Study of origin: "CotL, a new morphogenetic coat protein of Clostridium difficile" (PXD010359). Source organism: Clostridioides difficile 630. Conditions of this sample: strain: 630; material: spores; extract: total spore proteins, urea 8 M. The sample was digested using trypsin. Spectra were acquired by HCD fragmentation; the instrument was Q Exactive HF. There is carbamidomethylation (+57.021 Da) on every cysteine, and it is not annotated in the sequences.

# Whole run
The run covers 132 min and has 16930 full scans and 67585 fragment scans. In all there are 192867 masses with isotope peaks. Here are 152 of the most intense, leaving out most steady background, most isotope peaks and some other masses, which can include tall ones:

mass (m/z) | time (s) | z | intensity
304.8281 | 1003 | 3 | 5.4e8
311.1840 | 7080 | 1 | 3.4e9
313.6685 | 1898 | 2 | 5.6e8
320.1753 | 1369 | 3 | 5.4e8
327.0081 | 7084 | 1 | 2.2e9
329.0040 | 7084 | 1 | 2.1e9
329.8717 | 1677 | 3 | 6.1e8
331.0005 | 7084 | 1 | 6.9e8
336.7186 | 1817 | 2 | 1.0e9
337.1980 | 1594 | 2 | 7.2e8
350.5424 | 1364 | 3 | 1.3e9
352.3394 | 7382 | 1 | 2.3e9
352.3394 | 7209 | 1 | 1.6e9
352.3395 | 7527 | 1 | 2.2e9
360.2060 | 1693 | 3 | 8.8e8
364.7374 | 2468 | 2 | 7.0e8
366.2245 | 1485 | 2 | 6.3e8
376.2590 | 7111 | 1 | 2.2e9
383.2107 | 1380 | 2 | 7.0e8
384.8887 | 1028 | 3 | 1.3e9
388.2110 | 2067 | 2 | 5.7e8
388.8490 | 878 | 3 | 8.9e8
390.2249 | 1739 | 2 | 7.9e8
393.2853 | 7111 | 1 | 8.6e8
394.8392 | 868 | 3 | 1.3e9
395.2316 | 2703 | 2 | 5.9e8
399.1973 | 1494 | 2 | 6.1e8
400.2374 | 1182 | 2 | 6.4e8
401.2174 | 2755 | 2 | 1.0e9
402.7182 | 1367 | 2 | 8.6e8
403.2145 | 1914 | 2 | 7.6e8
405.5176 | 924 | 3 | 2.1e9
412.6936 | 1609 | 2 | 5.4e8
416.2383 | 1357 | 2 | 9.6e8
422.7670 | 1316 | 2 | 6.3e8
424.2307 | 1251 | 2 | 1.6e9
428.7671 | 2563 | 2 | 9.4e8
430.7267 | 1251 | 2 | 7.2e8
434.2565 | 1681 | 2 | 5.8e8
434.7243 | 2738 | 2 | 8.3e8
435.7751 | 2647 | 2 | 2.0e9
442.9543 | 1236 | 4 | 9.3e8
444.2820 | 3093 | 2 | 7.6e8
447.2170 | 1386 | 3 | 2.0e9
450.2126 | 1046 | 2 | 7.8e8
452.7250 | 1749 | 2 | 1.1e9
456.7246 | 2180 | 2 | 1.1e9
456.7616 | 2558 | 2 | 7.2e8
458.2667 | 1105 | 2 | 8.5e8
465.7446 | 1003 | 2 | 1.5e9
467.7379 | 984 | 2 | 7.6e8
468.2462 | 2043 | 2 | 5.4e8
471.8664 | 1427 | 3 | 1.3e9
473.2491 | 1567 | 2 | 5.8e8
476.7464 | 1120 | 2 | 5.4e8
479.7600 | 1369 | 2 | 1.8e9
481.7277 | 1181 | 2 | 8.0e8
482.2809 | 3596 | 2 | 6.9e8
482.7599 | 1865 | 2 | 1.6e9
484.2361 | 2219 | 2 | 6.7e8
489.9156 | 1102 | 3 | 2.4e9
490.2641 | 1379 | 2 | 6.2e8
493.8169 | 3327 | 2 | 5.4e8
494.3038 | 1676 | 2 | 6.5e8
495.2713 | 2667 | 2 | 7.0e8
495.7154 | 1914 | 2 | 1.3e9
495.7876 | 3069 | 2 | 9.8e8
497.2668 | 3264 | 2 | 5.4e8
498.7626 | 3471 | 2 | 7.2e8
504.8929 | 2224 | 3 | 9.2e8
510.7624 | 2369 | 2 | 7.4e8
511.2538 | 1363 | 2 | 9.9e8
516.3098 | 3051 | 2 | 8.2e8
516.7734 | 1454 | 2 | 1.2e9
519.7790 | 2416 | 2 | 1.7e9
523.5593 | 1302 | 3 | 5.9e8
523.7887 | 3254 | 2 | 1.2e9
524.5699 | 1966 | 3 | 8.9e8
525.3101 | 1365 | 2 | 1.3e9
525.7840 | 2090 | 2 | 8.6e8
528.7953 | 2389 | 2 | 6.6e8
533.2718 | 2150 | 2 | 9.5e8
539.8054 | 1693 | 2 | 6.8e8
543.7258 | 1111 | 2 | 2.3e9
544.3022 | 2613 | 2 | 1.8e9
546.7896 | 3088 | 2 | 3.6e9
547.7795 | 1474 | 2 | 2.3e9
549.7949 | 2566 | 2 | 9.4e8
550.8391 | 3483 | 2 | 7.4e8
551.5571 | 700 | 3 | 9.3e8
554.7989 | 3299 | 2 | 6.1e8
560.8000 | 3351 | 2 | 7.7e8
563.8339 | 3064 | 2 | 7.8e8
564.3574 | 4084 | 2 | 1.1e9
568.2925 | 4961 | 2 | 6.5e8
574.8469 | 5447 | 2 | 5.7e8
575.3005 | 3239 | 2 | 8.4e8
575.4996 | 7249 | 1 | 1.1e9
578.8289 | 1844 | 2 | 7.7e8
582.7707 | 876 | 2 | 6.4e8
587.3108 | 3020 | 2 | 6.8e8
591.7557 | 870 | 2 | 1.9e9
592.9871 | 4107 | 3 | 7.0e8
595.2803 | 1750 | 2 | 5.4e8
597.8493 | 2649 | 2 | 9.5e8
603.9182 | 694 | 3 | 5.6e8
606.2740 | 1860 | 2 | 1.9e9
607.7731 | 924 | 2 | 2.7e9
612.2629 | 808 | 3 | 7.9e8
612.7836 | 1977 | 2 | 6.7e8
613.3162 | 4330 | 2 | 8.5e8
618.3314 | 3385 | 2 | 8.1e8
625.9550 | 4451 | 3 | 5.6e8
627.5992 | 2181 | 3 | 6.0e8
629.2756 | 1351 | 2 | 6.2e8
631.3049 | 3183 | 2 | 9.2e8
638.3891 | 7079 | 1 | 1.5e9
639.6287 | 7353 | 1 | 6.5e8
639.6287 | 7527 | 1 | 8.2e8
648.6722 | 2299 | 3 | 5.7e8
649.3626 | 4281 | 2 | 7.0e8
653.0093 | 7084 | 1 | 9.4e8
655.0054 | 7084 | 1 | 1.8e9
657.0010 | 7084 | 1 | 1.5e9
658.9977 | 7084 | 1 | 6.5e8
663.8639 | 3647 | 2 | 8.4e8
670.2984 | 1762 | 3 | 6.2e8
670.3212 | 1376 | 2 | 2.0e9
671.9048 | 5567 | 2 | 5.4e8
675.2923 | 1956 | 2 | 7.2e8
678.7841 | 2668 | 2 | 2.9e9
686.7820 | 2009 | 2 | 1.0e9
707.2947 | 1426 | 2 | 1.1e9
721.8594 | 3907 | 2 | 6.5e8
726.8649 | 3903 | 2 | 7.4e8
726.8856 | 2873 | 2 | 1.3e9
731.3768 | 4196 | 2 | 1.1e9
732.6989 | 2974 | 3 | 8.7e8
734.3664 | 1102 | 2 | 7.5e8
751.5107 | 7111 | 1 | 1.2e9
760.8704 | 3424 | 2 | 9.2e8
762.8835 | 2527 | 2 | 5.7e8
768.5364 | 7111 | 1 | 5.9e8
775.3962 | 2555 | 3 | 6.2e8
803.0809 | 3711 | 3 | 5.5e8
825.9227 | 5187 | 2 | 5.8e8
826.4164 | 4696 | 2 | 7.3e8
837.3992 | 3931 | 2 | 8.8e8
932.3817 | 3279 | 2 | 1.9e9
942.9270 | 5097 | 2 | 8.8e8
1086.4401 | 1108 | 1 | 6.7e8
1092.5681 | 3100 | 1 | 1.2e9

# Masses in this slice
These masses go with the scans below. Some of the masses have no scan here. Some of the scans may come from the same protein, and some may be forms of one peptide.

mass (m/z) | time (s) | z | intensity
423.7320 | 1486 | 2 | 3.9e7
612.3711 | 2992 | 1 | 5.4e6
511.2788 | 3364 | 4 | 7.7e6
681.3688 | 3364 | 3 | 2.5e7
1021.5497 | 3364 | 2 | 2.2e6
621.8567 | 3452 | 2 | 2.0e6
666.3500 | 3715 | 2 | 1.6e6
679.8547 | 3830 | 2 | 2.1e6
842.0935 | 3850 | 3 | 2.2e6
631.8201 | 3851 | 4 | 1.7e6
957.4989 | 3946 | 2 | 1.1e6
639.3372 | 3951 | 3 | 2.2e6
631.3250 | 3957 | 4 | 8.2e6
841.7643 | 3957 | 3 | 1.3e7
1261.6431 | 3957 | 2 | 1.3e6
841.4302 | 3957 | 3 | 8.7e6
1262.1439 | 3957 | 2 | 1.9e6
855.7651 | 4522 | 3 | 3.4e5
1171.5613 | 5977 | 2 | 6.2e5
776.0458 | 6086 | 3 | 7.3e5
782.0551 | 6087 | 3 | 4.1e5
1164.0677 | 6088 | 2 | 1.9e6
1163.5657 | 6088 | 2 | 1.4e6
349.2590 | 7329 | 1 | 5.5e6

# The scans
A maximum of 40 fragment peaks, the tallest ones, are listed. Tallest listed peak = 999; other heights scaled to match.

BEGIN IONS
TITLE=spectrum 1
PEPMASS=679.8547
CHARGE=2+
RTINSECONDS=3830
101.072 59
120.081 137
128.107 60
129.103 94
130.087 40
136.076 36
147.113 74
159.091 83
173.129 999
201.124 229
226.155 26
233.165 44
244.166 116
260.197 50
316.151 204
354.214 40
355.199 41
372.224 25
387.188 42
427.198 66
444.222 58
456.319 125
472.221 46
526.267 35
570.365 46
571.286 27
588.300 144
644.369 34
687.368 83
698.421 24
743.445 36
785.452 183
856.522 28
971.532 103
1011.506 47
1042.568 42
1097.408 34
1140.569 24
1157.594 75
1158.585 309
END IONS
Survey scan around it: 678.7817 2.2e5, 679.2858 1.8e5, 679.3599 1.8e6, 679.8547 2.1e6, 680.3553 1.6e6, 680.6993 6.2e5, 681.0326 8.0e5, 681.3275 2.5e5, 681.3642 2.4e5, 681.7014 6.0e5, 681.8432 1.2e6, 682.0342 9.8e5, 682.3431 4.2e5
Peak labels: y(1) = 147.113, y(2) = 260.197, y(4) = 456.319, y(5) = 570.365, y(6) = 698.421, y(7) = 785.452, y(8) = 971.532, y(9) = 1042.568, y(10) = 1157.594, b(2) = 201.124, b(3) = 316.151, b(4) = 387.188, y(1)-H2O = 129.103, y(1)-NH3 = 130.087, y(10)-NH3 = 1140.569, a(2) = 173.129, Q immonium = 101.072, W immonium = 159.091
Ranking:
1. SIDAWSQNPVLK at M+1 (strong, 90%)

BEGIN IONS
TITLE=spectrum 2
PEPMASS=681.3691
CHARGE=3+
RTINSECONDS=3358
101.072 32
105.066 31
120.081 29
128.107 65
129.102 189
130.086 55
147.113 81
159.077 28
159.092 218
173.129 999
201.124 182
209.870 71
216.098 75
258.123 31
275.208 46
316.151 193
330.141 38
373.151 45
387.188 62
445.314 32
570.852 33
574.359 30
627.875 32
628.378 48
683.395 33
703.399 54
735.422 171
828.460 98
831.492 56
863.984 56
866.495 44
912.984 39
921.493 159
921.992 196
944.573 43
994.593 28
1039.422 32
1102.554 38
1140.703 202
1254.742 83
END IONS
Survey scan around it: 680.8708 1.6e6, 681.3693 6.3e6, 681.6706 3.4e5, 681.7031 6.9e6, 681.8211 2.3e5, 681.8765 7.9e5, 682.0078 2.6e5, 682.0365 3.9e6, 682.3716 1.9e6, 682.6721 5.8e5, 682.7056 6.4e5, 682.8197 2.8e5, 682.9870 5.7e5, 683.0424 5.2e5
Peak labels: y(1) = 147.113, y(2) = 275.208, y(4) = 445.314, y(5) = 574.359, y(6) = 703.399, y(7) = 831.492, y(8) = 944.573, y(10) = 1140.703, y(10)²⁺ = 570.852, y(11) = 1254.742, y(11)²⁺ = 627.875, y(13)²⁺ = 735.422, y(14)²⁺ = 828.460, y(15)²⁺ = 863.984, y(16)²⁺ = 921.493, b(2) = 201.124, b(3) = 316.151, b(4) = 387.188, y(1)-H2O = 129.102, y(1)-NH3 = 130.086, y(12)-NH3²⁺ = 683.395, y(16)-NH3²⁺ = 912.984, a(2) = 173.129, int SQ = 216.098, int AW = 258.123, int SQN = 330.141, int DAW = 373.151, Q immonium = 101.072, W immonium = 159.092, y(11)²⁺ isotope = 628.378, y(16)²⁺ isotope = 921.992
Ranking:
1. SIDAWSQNPVLKEEGLKK (very strong, 99%)

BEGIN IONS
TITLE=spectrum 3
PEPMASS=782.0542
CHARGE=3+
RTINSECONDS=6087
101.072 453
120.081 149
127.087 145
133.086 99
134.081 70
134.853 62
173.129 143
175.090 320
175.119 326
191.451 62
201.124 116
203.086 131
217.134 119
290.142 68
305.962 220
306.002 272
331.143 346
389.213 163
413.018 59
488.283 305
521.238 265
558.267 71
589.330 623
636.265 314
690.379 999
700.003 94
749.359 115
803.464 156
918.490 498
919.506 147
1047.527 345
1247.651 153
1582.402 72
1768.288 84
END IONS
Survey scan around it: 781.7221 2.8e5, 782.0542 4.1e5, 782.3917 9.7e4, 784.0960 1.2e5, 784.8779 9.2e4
Peak labels: y(1) = 175.119, y(3) = 389.213, y(4) = 488.283, y(5) = 589.330, y(6) = 690.379, y(7) = 803.464, y(8) = 918.490, y(9) = 1047.527, y(11) = 1247.651, int IS-CO = 173.129, int IS = 201.124, int PFFE = 521.238, int PFFED = 636.265, Q immonium = 101.072, F immonium = 120.081
Ranking:
1. AM(+15.99)QPFFEDISLEDLTTVVDR at M+2 (moderate, 70%)
2. AMQP(+15.99)FFEDISLEDLTTVVDR at M+2 (very weak, 20%)
Same sequence; the site is what is uncertain.

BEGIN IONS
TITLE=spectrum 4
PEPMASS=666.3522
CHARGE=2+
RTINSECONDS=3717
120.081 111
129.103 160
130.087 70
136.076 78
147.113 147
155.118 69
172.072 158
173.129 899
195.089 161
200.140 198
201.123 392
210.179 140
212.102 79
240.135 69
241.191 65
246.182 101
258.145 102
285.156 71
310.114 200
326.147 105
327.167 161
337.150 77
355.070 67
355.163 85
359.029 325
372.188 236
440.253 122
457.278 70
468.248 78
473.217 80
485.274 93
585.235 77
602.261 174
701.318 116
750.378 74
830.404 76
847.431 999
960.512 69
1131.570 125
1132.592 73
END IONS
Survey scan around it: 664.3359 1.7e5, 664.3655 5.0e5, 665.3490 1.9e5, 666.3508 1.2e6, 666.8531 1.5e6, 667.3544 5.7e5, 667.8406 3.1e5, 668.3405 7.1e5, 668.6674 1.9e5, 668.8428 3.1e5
Peak labels: y(1) = 147.113, y(2) = 246.182, y(6) = 750.378, y(7) = 847.431, y(8) = 960.512, y(10) = 1131.570, b(2) = 201.123, b(3) = 258.145, b(4) = 372.188, b(5) = 485.274, y(1)-H2O = 129.103, y(1)-NH3 = 130.087, y(7)-NH3 = 830.404, b(3)-H2O = 240.135, b(4)-NH3 = 355.163, b(5)-NH3 = 468.248, a(2) = 173.129, a(5) = 457.278, int GN = 172.072, int PN = 212.102, int LGN = 285.156, int PNN = 326.147, int PNNF = 473.217, int PNNFE = 602.261, F immonium = 120.081
Ranking:
1. SLGNIPNNFEVK (very strong, 99%)

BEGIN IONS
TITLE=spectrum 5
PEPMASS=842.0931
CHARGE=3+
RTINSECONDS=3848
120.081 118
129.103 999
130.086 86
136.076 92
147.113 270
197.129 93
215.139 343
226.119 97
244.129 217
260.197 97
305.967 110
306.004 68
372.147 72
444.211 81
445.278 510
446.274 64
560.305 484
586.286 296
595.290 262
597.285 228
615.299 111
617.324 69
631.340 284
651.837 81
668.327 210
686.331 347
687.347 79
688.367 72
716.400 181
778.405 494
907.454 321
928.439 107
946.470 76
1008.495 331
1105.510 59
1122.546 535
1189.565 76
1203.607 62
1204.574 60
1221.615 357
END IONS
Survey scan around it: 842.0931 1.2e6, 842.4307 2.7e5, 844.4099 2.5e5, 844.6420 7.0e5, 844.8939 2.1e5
Peak labels: y(1) = 147.113, y(2) = 260.197, y(4) = 445.278, y(5) = 560.305, y(6) = 631.340, y(7) = 778.405, y(8) = 907.454, y(9) = 1008.495, y(10) = 1122.546, y(11) = 1221.615, b(5) = 615.299, b(6) = 686.331, b(10) = 1189.565, b(10)²⁺ = 595.290, b(11)²⁺ = 651.837, y(1)-H2O = 129.103, y(1)-NH3 = 130.086, y(10)-NH3 = 1105.510, y(11)-H2O = 1203.607, y(11)-NH3 = 1204.574, b(5)-H2O = 597.285, b(6)-H2O = 668.327, b(8)-H2O = 928.439, b(10)-H2O²⁺ = 586.286, a(2) = 215.139, int DK = 244.129, int DKEA = 444.211, int PYKDIV = 716.400, F immonium = 120.081, Y immonium = 136.076
Ranking:
1. ELDKEAPYKDIVNTEFAN(+0.98)NAIK at M+1 (strong, 85%)
2. ELDKEAPYKDIVNTEFANN(+0.98)AIK at M+1 (very weak, 5%)

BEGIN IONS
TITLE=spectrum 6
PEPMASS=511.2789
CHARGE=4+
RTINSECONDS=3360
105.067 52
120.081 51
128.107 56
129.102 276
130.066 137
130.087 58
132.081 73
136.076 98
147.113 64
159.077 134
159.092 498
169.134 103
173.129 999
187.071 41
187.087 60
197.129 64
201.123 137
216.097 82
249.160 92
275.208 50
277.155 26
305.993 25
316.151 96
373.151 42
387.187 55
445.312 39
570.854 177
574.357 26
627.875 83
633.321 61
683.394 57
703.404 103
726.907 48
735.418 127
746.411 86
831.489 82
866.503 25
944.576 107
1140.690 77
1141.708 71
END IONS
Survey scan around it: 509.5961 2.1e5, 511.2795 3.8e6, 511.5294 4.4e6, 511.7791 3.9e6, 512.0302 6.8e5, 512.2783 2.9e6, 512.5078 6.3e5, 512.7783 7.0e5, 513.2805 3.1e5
Same neutral mass as scan 2, at another charge and at about the same time. The peaks in common include scan 2's y(5), y(6), y(7), y(8), y(10), y(10)²⁺, y(11)²⁺ and y(13)²⁺.
Peak labels: y(1) = 147.113, y(2) = 275.208, y(4) = 445.312, y(5) = 574.357, y(6) = 703.404, y(7) = 831.489, y(8) = 944.576, y(10) = 1140.690, y(10)²⁺ = 570.854, y(11)²⁺ = 627.875, y(13)²⁺ = 735.418, b(2) = 201.123, b(3) = 316.151, b(4) = 387.187, y(1)-H2O = 129.102, y(1)-NH3 = 130.087, y(12)-NH3²⁺ = 683.394, y(13)-NH3²⁺ = 726.907, a(2) = 173.129, int DA-CO = 159.077, int PV-CO = 169.134, int DA = 187.071, int PV = 197.129, int SQ = 216.097, int DAW = 373.151, W immonium = 159.092
Ranking:
1. SIDAWSQNPVLKEEGLKK (very strong, 99%)

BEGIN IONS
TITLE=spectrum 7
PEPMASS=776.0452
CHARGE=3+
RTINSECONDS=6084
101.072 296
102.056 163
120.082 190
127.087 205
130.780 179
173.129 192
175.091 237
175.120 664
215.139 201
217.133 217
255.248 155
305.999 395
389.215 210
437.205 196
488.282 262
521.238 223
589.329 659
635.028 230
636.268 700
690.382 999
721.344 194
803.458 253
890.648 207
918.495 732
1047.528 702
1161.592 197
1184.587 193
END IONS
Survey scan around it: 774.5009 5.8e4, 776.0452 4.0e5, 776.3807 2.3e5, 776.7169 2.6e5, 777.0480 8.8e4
Peak labels: y(1) = 175.120, y(3) = 389.215, y(4) = 488.282, y(5) = 589.329, y(6) = 690.382, y(7) = 803.458, y(8) = 918.495, y(9) = 1047.528, a(2) = 175.091, int LT = 215.139, int PFFE = 521.238, int PFFED = 636.268, Q immonium = 101.072, E immonium = 102.056, F immonium = 120.082
Ranking:
1. AMQPFFEDISLEDLTTVVDR (strong, 90%)

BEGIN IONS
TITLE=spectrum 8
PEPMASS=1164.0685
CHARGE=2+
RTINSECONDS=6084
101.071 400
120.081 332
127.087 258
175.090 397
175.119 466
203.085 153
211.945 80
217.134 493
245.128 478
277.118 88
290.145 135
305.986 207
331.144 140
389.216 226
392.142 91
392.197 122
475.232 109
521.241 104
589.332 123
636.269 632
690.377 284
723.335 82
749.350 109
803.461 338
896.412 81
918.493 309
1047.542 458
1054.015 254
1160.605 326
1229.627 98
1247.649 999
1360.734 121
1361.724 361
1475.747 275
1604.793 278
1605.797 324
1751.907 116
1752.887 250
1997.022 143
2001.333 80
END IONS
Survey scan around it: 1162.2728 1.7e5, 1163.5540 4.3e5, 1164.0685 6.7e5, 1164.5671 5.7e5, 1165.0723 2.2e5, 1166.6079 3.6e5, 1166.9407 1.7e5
Peak labels: y(1) = 175.119, y(2) = 290.145, y(3) = 389.216, y(5) = 589.332, y(6) = 690.377, y(7) = 803.461, y(8) = 918.493, y(9) = 1047.542, y(10) = 1160.605, y(11) = 1247.649, y(12) = 1360.734, y(13) = 1475.747, y(14) = 1604.793, b(2) = 203.085, b(3) = 331.144, y(11)-H2O = 1229.627, y(18)-NH3²⁺ = 1054.015, a(2) = 175.090, int PF-CO = 217.134, int PF = 245.128, int FE = 277.118, int FED = 392.142, int PFF = 392.197, int PFFE = 521.241, int PFFED = 636.269, int PFFEDI = 749.350, Q immonium = 101.071, F immonium = 120.081, y(14) isotope = 1605.797
Ranking:
1. AMQPFFEDISLEDLTTVVDR at M+1 (very strong, 99%)

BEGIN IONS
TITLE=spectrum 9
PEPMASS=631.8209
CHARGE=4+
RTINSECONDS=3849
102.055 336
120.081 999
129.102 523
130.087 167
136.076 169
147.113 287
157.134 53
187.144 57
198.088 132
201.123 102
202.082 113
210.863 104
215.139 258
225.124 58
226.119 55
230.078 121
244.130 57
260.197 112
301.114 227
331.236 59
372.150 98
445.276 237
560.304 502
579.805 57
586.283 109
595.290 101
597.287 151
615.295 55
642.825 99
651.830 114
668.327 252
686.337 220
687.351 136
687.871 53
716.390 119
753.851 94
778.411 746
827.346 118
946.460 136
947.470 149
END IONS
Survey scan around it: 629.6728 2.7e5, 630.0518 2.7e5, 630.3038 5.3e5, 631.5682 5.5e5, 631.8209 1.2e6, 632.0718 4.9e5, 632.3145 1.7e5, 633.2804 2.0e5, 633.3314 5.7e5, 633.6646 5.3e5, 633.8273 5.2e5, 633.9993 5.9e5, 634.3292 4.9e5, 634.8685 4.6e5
Peak labels: y(1) = 147.113, y(2) = 260.197, y(3) = 331.236, y(4) = 445.276, y(5) = 560.304, y(7) = 778.411, b(5) = 615.295, b(6) = 686.337, b(8) = 946.460, b(10)²⁺ = 595.290, b(11)²⁺ = 651.830, y(1)-H2O = 129.102, y(1)-NH3 = 130.087, b(2)-H2O = 225.124, b(5)-H2O = 597.287, b(6)-H2O = 668.327, b(10)-H2O²⁺ = 586.283, b(11)-H2O²⁺ = 642.825, a(1) = 102.055, a(2) = 215.139, int N(+0.98)N-CO = 202.082, int N(+0.98)N = 230.078, int DK = 244.130, int AN(+0.98)N = 301.114, int AN(+0.98)NA = 372.150, F immonium = 120.081, Y immonium = 136.076, b(8) isotope = 947.470
Ranking:
1. ELDKEAPYKDIVNTEFAN(+0.98)NAIK at M+1 (moderate, 80%)
2. ELDKEAPYKDIVNTEFANN(+0.98)AIK at M+1 (very weak, 5%)

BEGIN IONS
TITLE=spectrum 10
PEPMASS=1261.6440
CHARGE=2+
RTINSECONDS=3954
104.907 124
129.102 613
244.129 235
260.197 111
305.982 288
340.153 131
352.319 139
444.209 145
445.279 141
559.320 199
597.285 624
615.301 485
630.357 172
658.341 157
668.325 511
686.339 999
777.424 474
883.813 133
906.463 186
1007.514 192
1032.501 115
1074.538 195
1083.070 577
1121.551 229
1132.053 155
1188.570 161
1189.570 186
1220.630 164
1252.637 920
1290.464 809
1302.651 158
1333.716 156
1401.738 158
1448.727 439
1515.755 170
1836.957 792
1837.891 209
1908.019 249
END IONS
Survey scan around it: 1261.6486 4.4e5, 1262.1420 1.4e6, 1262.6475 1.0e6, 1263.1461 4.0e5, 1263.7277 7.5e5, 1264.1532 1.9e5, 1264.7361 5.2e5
Peak labels: y(2) = 260.197, y(4) = 445.279, y(5) = 559.320, y(6) = 630.357, y(7) = 777.424, y(8) = 906.463, y(9) = 1007.514, y(10) = 1121.551, y(11) = 1220.630, y(12) = 1333.716, y(13) = 1448.727, y(16) = 1836.957, y(17) = 1908.019, y(19)²⁺ = 1083.070, b(5) = 615.301, b(6) = 686.339, b(9) = 1074.538, b(10) = 1189.570, b(11) = 1302.651, b(12) = 1401.738, b(13) = 1515.755, b(20)²⁺ = 1132.053, b(21)²⁺ = 1188.570, y(1)-H2O = 129.102, y(12)-H2O²⁺ = 658.341, b(3)-H2O = 340.153, b(5)-H2O = 597.285, b(6)-H2O = 668.325, parent-H2O²⁺ = 1252.637, int DK = 244.129, int DKEA = 444.209
Ranking:
1. ELDKEAPYKDIVNTEFANNAIK (very strong, 99%)

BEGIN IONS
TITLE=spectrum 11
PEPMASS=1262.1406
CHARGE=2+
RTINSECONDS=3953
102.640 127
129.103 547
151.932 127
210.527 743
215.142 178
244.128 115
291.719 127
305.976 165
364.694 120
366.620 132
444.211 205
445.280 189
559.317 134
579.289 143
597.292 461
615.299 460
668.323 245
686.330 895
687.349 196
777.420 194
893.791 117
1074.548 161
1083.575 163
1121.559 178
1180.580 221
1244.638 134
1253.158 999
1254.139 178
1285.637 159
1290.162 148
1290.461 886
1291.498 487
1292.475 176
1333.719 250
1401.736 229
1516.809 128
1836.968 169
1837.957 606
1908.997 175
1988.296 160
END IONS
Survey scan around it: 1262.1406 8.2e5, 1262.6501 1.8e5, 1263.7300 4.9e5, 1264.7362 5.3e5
Peak labels: y(4) = 445.280, y(5) = 559.317, y(7) = 777.420, y(10) = 1121.559, y(12) = 1333.719, y(16) = 1836.968, b(5) = 615.299, b(6) = 686.330, b(9) = 1074.548, b(12) = 1401.736, y(1)-H2O = 129.103, b(5)-H2O = 597.292, b(6)-H2O = 668.323, b(11)-NH3 = 1285.637, a(2) = 215.142, int DKEA = 444.211, y(16) isotope = 1837.957
Ranking:
1. ELDKEAPYKDIVNTEFANNAIK at M+1 (strong, 90%)

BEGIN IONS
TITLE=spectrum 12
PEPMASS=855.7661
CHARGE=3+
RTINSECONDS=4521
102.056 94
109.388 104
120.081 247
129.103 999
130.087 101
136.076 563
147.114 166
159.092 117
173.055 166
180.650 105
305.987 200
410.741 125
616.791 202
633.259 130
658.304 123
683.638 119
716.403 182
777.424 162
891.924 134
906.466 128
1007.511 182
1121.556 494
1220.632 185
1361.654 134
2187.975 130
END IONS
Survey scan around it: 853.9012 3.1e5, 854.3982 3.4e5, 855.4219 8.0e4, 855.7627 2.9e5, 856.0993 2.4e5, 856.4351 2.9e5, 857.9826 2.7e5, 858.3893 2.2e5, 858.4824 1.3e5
Peak labels: y(1) = 147.114, y(7) = 777.424, y(8) = 906.466, y(9) = 1007.511, y(10) = 1121.556, y(11) = 1220.632, b(1) = 173.055, b(5) = 658.304, b(10)²⁺ = 616.791, y(1)-H2O = 129.103, y(1)-NH3 = 130.087, E immonium = 102.056, F immonium = 120.081, Y immonium = 136.076
Ranking:
1. (+43.01)-ELDKEAPYKDIVNTEFANNAIK (weak, 40%)

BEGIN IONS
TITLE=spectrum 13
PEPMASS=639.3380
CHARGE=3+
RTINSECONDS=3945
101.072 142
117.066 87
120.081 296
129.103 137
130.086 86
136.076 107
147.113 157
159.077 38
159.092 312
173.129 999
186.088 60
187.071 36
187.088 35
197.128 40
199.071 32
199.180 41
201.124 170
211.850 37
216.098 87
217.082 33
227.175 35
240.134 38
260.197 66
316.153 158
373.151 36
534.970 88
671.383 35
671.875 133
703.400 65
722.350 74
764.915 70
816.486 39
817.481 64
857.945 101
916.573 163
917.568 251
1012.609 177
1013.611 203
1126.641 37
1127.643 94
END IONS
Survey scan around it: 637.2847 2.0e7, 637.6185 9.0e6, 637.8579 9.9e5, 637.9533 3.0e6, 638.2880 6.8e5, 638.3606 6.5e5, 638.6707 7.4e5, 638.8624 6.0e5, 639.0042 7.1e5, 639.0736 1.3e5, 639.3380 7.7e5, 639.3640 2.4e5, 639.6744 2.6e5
Peak labels: y(1) = 147.113, y(2) = 260.197, y(6) = 703.400, y(7) = 816.486, y(9) = 1012.609, y(10) = 1127.643, y(12)²⁺ = 671.875, y(13)²⁺ = 764.915, y(15)²⁺ = 857.945, b(2) = 201.124, b(3) = 316.153, y(1)-H2O = 129.103, y(1)-NH3 = 130.086, a(2) = 173.129, int DA-CO = 159.077, int DA = 187.071, int PV = 197.128, int SQ = 216.098, int DAW = 373.151, Q immonium = 101.072, W immonium = 159.092, y(9) isotope = 1013.611
Ranking:
1. SIDAWSQN(+0.98)PVLKEEGLK at M+1 (weak, 60%)
2. SIDAWSQNPVLKEEGLK at M+2 (very weak, 20%)
3. SIDAWSQ(+0.98)NPVLKEEGLK at M+1 (very weak, 5%)
Either deamidation, or the instrument picked a heavier isotope.

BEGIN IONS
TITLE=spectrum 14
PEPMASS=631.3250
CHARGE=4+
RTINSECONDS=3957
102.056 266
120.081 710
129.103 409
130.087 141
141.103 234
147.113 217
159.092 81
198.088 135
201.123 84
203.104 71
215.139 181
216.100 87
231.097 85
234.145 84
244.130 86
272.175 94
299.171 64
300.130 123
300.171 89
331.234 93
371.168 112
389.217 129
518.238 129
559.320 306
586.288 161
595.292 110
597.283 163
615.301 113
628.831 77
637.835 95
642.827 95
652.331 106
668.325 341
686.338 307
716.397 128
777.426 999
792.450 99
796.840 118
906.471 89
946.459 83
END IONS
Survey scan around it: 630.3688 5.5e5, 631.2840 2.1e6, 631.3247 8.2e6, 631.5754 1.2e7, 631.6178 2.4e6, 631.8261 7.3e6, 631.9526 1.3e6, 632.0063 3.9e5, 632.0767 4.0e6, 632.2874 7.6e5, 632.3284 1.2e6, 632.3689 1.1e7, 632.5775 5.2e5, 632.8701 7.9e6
The same neutral mass as scan 10, at another charge and at about the same time. Shared peaks include that scan's b(5), b(6), y(5), y(7) and y(8).
Peak labels: y(1) = 147.113, y(3) = 331.234, y(5) = 559.320, y(7) = 777.426, y(7)²⁺ = 389.217, y(8) = 906.471, b(5) = 615.301, b(6) = 686.338, b(8) = 946.459, b(10)²⁺ = 595.292, y(1)-H2O = 129.103, y(1)-NH3 = 130.087, b(6)-H2O = 668.325, b(10)-H2O²⁺ = 586.288, b(11)-H2O²⁺ = 642.827, a(1) = 102.056, a(2) = 215.139, int NT-H2O = 198.088, int TE-CO = 203.104, int NT = 216.100, int TE = 231.097, int DK = 244.130, int NAI = 299.171, int ANN = 300.130, int ANNA = 371.168, int PYKDIV = 716.397, F immonium = 120.081
Ranking:
1. ELDKEAPYKDIVNTEFANNAIK (strong, 90%)

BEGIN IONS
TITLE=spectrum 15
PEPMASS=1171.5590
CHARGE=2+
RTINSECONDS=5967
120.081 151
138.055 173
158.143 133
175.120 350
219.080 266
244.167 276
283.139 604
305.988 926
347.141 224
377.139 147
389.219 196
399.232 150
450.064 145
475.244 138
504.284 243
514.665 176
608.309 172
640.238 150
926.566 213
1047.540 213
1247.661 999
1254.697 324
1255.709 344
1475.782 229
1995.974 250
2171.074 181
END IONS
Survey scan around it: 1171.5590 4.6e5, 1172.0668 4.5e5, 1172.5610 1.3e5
Against scan 7, the neutral mass is about 15.99 Da heavier. The peaks in common include that scan's y(1), y(3) and y(9).
Peak labels: y(1) = 175.120, y(3) = 389.219, y(9) = 1047.540, y(11) = 1247.661, y(13) = 1475.782, y(17) = 1995.974, b(2) = 219.080, b(3) = 347.141, F immonium = 120.081
Ranking:
1. AM(+15.99)QPFFEDISLEDLTTVVDR (strong, 85%)

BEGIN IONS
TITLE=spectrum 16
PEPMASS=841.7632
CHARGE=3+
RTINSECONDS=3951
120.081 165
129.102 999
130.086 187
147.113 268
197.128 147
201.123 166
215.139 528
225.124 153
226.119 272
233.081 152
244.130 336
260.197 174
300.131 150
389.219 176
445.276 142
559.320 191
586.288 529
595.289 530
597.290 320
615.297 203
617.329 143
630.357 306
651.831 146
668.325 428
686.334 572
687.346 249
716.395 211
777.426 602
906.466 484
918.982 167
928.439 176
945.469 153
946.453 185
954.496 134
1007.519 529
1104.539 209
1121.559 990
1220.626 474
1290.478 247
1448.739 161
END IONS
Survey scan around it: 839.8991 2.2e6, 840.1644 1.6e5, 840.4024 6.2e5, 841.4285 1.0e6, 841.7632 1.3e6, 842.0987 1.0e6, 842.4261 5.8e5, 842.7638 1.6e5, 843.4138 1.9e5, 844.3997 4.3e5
Peak labels: y(1) = 147.113, y(2) = 260.197, y(4) = 445.276, y(5) = 559.320, y(6) = 630.357, y(7) = 777.426, y(7)²⁺ = 389.219, y(8) = 906.466, y(9) = 1007.519, y(10) = 1121.559, y(11) = 1220.626, y(13) = 1448.739, y(16)²⁺ = 918.982, y(17)²⁺ = 954.496, b(5) = 615.297, b(6) = 686.334, b(8) = 946.453, b(10)²⁺ = 595.289, b(11)²⁺ = 651.831, y(1)-H2O = 129.102, y(1)-NH3 = 130.086, y(10)-NH3 = 1104.539, b(2)-H2O = 225.124, b(5)-H2O = 597.290, b(6)-H2O = 668.325, b(8)-H2O = 928.439, b(10)-H2O²⁺ = 586.288, a(2) = 215.139, int DK = 244.130, int ANN = 300.131, int PYKDI = 617.329, int PYKDIV = 716.395, F immonium = 120.081
Ranking:
1. ELDKEAPYKDIVNTEFANNAIK at M+1 (very strong, 99%)

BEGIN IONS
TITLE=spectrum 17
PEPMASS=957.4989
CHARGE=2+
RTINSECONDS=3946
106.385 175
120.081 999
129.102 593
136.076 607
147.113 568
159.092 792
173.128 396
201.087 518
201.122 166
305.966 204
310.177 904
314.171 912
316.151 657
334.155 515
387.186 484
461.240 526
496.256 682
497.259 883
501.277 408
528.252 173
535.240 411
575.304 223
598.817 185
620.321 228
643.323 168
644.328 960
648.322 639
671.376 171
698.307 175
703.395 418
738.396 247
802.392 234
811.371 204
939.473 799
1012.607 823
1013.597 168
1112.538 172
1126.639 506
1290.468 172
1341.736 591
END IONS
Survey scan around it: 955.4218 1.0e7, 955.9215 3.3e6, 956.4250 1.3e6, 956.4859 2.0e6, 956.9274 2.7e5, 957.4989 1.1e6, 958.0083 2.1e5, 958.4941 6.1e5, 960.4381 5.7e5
Relative to scan 2, the neutral mass is about 128.10 Da lighter. Recurring here: that scan's b(2), b(3), b(4) and y(1). Moved by the same mass, divided by the ion's charge: that scan's y(6) to 575.304 (y(5) here), y(7) to 703.395 (y(6) here), y(10) to 1012.607 (y(9) here), y(11) to 1126.639 (y(10) here), y(13)²⁺ to 671.376 (y(12)²⁺ here).
Peak labels: y(1) = 147.113, y(5) = 575.304, y(6) = 703.395, y(9) = 1012.607, y(10) = 1126.639, y(12) = 1341.736, y(12)²⁺ = 671.376, b(2) = 201.122, b(3) = 316.151, b(4) = 387.186, y(1)-H2O = 129.102, a(2) = 173.128, W immonium = 159.092
Ranking:
1. SIDAWSQNPVLKEEGLK (very strong, 99%)

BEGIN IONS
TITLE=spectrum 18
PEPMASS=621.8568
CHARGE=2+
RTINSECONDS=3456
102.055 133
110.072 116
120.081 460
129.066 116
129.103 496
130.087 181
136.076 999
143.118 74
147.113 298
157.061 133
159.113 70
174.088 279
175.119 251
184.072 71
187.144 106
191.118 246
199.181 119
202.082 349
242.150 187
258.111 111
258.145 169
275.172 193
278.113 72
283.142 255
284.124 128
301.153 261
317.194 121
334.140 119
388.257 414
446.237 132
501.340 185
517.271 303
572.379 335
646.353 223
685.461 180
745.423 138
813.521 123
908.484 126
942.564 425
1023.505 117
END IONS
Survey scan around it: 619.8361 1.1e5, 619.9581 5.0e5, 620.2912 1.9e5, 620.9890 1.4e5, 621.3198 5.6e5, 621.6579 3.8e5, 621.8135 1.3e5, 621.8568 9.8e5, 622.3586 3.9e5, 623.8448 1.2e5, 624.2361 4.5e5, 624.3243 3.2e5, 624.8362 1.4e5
Peak labels: y(1) = 147.113, y(2) = 275.172, y(3) = 388.257, y(4) = 501.340, y(5) = 572.379, y(6) = 685.461, y(7) = 813.521, y(8) = 942.564, b(2) = 202.082, b(3) = 301.153, y(1)-H2O = 129.103, y(1)-NH3 = 130.087, y(2)-NH3 = 258.145, b(2)-H2O = 184.072, b(3)-H2O = 283.142, b(3)-NH3 = 284.124, a(2) = 174.088, int QI = 242.150, int EQ = 258.111, E immonium = 102.055
Ranking:
1. NSVEQIAILQK (very strong, 99%)
Further peaks fit a co-eluting peptide: AFDYVTQEIR (2+), giving y(1) = 175.119, b(3) = 334.140, y(5) = 646.353, y(6) = 745.423, y(7) = 908.484

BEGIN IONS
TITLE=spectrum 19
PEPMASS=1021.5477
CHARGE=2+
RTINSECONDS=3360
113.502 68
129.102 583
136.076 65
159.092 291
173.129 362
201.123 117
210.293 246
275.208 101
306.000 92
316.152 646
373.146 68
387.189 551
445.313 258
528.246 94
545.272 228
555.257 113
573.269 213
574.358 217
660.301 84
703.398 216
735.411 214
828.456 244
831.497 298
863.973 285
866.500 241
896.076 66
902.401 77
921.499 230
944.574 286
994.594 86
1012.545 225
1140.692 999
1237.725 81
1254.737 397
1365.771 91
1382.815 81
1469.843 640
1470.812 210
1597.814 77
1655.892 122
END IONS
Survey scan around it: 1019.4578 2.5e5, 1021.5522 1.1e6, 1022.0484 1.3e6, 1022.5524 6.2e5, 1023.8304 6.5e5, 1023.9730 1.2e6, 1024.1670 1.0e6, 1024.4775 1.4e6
Same neutral mass as scan 2, in a different charge state and at about the same time. Recurring here: scan 2's y(7), y(8), y(10), y(11), y(13)²⁺, y(14)²⁺, y(15)²⁺ and y(16)²⁺.
Peak labels: y(2) = 275.208, y(4) = 445.313, y(5) = 574.358, y(6) = 703.398, y(7) = 831.497, y(8) = 944.574, y(10) = 1140.692, y(11) = 1254.737, y(12) = 1382.815, y(13) = 1469.843, y(13)²⁺ = 735.411, y(14) = 1655.892, y(14)²⁺ = 828.456, y(15)²⁺ = 863.973, y(16)²⁺ = 921.499, b(2) = 201.123, b(3) = 316.152, b(4) = 387.189, b(5) = 573.269, b(6) = 660.301, b(8) = 902.401, b(14) = 1597.814, y(1)-H2O = 129.102, y(11)-NH3 = 1237.725, y(12)-NH3 = 1365.771, b(5)-H2O = 555.257, a(2) = 173.129, a(5) = 545.272, parent-H2O²⁺ = 1012.545, W immonium = 159.092
Ranking:
1. SIDAWSQNPVLKEEGLKK (very strong, 99%)

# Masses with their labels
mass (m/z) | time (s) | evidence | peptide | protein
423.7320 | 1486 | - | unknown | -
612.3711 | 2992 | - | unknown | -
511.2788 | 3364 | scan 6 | SIDAWSQNPVLKEEGLKK | ABC transporter substrate-binding protein (A0A9X8WPJ2)
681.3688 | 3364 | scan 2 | SIDAWSQNPVLKEEGLKK | ABC transporter substrate-binding protein (A0A9X8WPJ2)
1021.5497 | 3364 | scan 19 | SIDAWSQNPVLKEEGLKK | ABC transporter substrate-binding protein (A0A9X8WPJ2)
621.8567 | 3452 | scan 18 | NSVEQIAILQK | UDP-glycosyltransferase, MGT subfamily (Q184V6)
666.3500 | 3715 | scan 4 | SLGNIPNNFEVK | UDP-glycosyltransferase, MGT subfamily (Q184V6)
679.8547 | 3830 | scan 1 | SIDAWSQNPVLK at M+1 | ABC transporter substrate-binding protein (A0A9X8WPJ2)
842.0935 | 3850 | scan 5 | ELDKEAPYKDIVNTEFAN(+0.98)NAIK at M+1 | ABC transporter substrate-binding protein (A0A9X8WPJ2)
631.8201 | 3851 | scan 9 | ELDKEAPYKDIVNTEFAN(+0.98)NAIK at M+1 (uncertain) | ABC transporter substrate-binding protein (A0A9X8WPJ2)
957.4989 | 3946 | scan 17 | SIDAWSQNPVLKEEGLK | ABC transporter substrate-binding protein (A0A9X8WPJ2)
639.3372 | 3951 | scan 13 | SIDAWSQN(+0.98)PVLKEEGLK at M+1 (uncertain) | ABC transporter substrate-binding protein (A0A9X8WPJ2)
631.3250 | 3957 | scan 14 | ELDKEAPYKDIVNTEFANNAIK | ABC transporter substrate-binding protein (A0A9X8WPJ2)
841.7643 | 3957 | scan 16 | ELDKEAPYKDIVNTEFANNAIK at M+1 | ABC transporter substrate-binding protein (A0A9X8WPJ2)
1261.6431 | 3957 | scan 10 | ELDKEAPYKDIVNTEFANNAIK | ABC transporter substrate-binding protein (A0A9X8WPJ2)
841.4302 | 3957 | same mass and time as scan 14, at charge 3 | ELDKEAPYKDIVNTEFANNAIK | ABC transporter substrate-binding protein (A0A9X8WPJ2)
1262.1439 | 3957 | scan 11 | ELDKEAPYKDIVNTEFANNAIK at M+1 | ABC transporter substrate-binding protein (A0A9X8WPJ2)
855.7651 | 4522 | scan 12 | (+43.01)-ELDKEAPYKDIVNTEFANNAIK (only a guess) | ABC transporter substrate-binding protein (A0A9X8WPJ2), if the peptide is right
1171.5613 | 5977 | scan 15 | AM(+15.99)QPFFEDISLEDLTTVVDR | ABC transporter substrate-binding protein (A0A9X8WPJ2)
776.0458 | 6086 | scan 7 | AMQPFFEDISLEDLTTVVDR | ABC transporter substrate-binding protein (A0A9X8WPJ2)
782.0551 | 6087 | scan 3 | AM(+15.99)QPFFEDISLEDLTTVVDR at M+2 (site uncertain) | ABC transporter substrate-binding protein (A0A9X8WPJ2)
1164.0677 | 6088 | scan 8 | AMQPFFEDISLEDLTTVVDR at M+1 | ABC transporter substrate-binding protein (A0A9X8WPJ2)
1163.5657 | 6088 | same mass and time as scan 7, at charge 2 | AMQPFFEDISLEDLTTVVDR | ABC transporter substrate-binding protein (A0A9X8WPJ2)
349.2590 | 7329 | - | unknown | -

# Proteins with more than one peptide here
- Scans 1, 2, 3, 5, 6, 7, 8, 9, 10, 11, 13, 14, 15, 16, 17 and 19: 5 peptides of ABC transporter substrate-binding protein (KRM00_001280, A0A9X8WPJ2). These scans cover residues 276-295, 298-315 and 325-346 of its 349 residues. Scan 12 may belong here too.
- Scans 4 and 18: 2 peptides of UDP-glycosyltransferase, MGT subfamily (CD630_31190, Q184V6). These scans cover residues 268-290 of its 395 residues.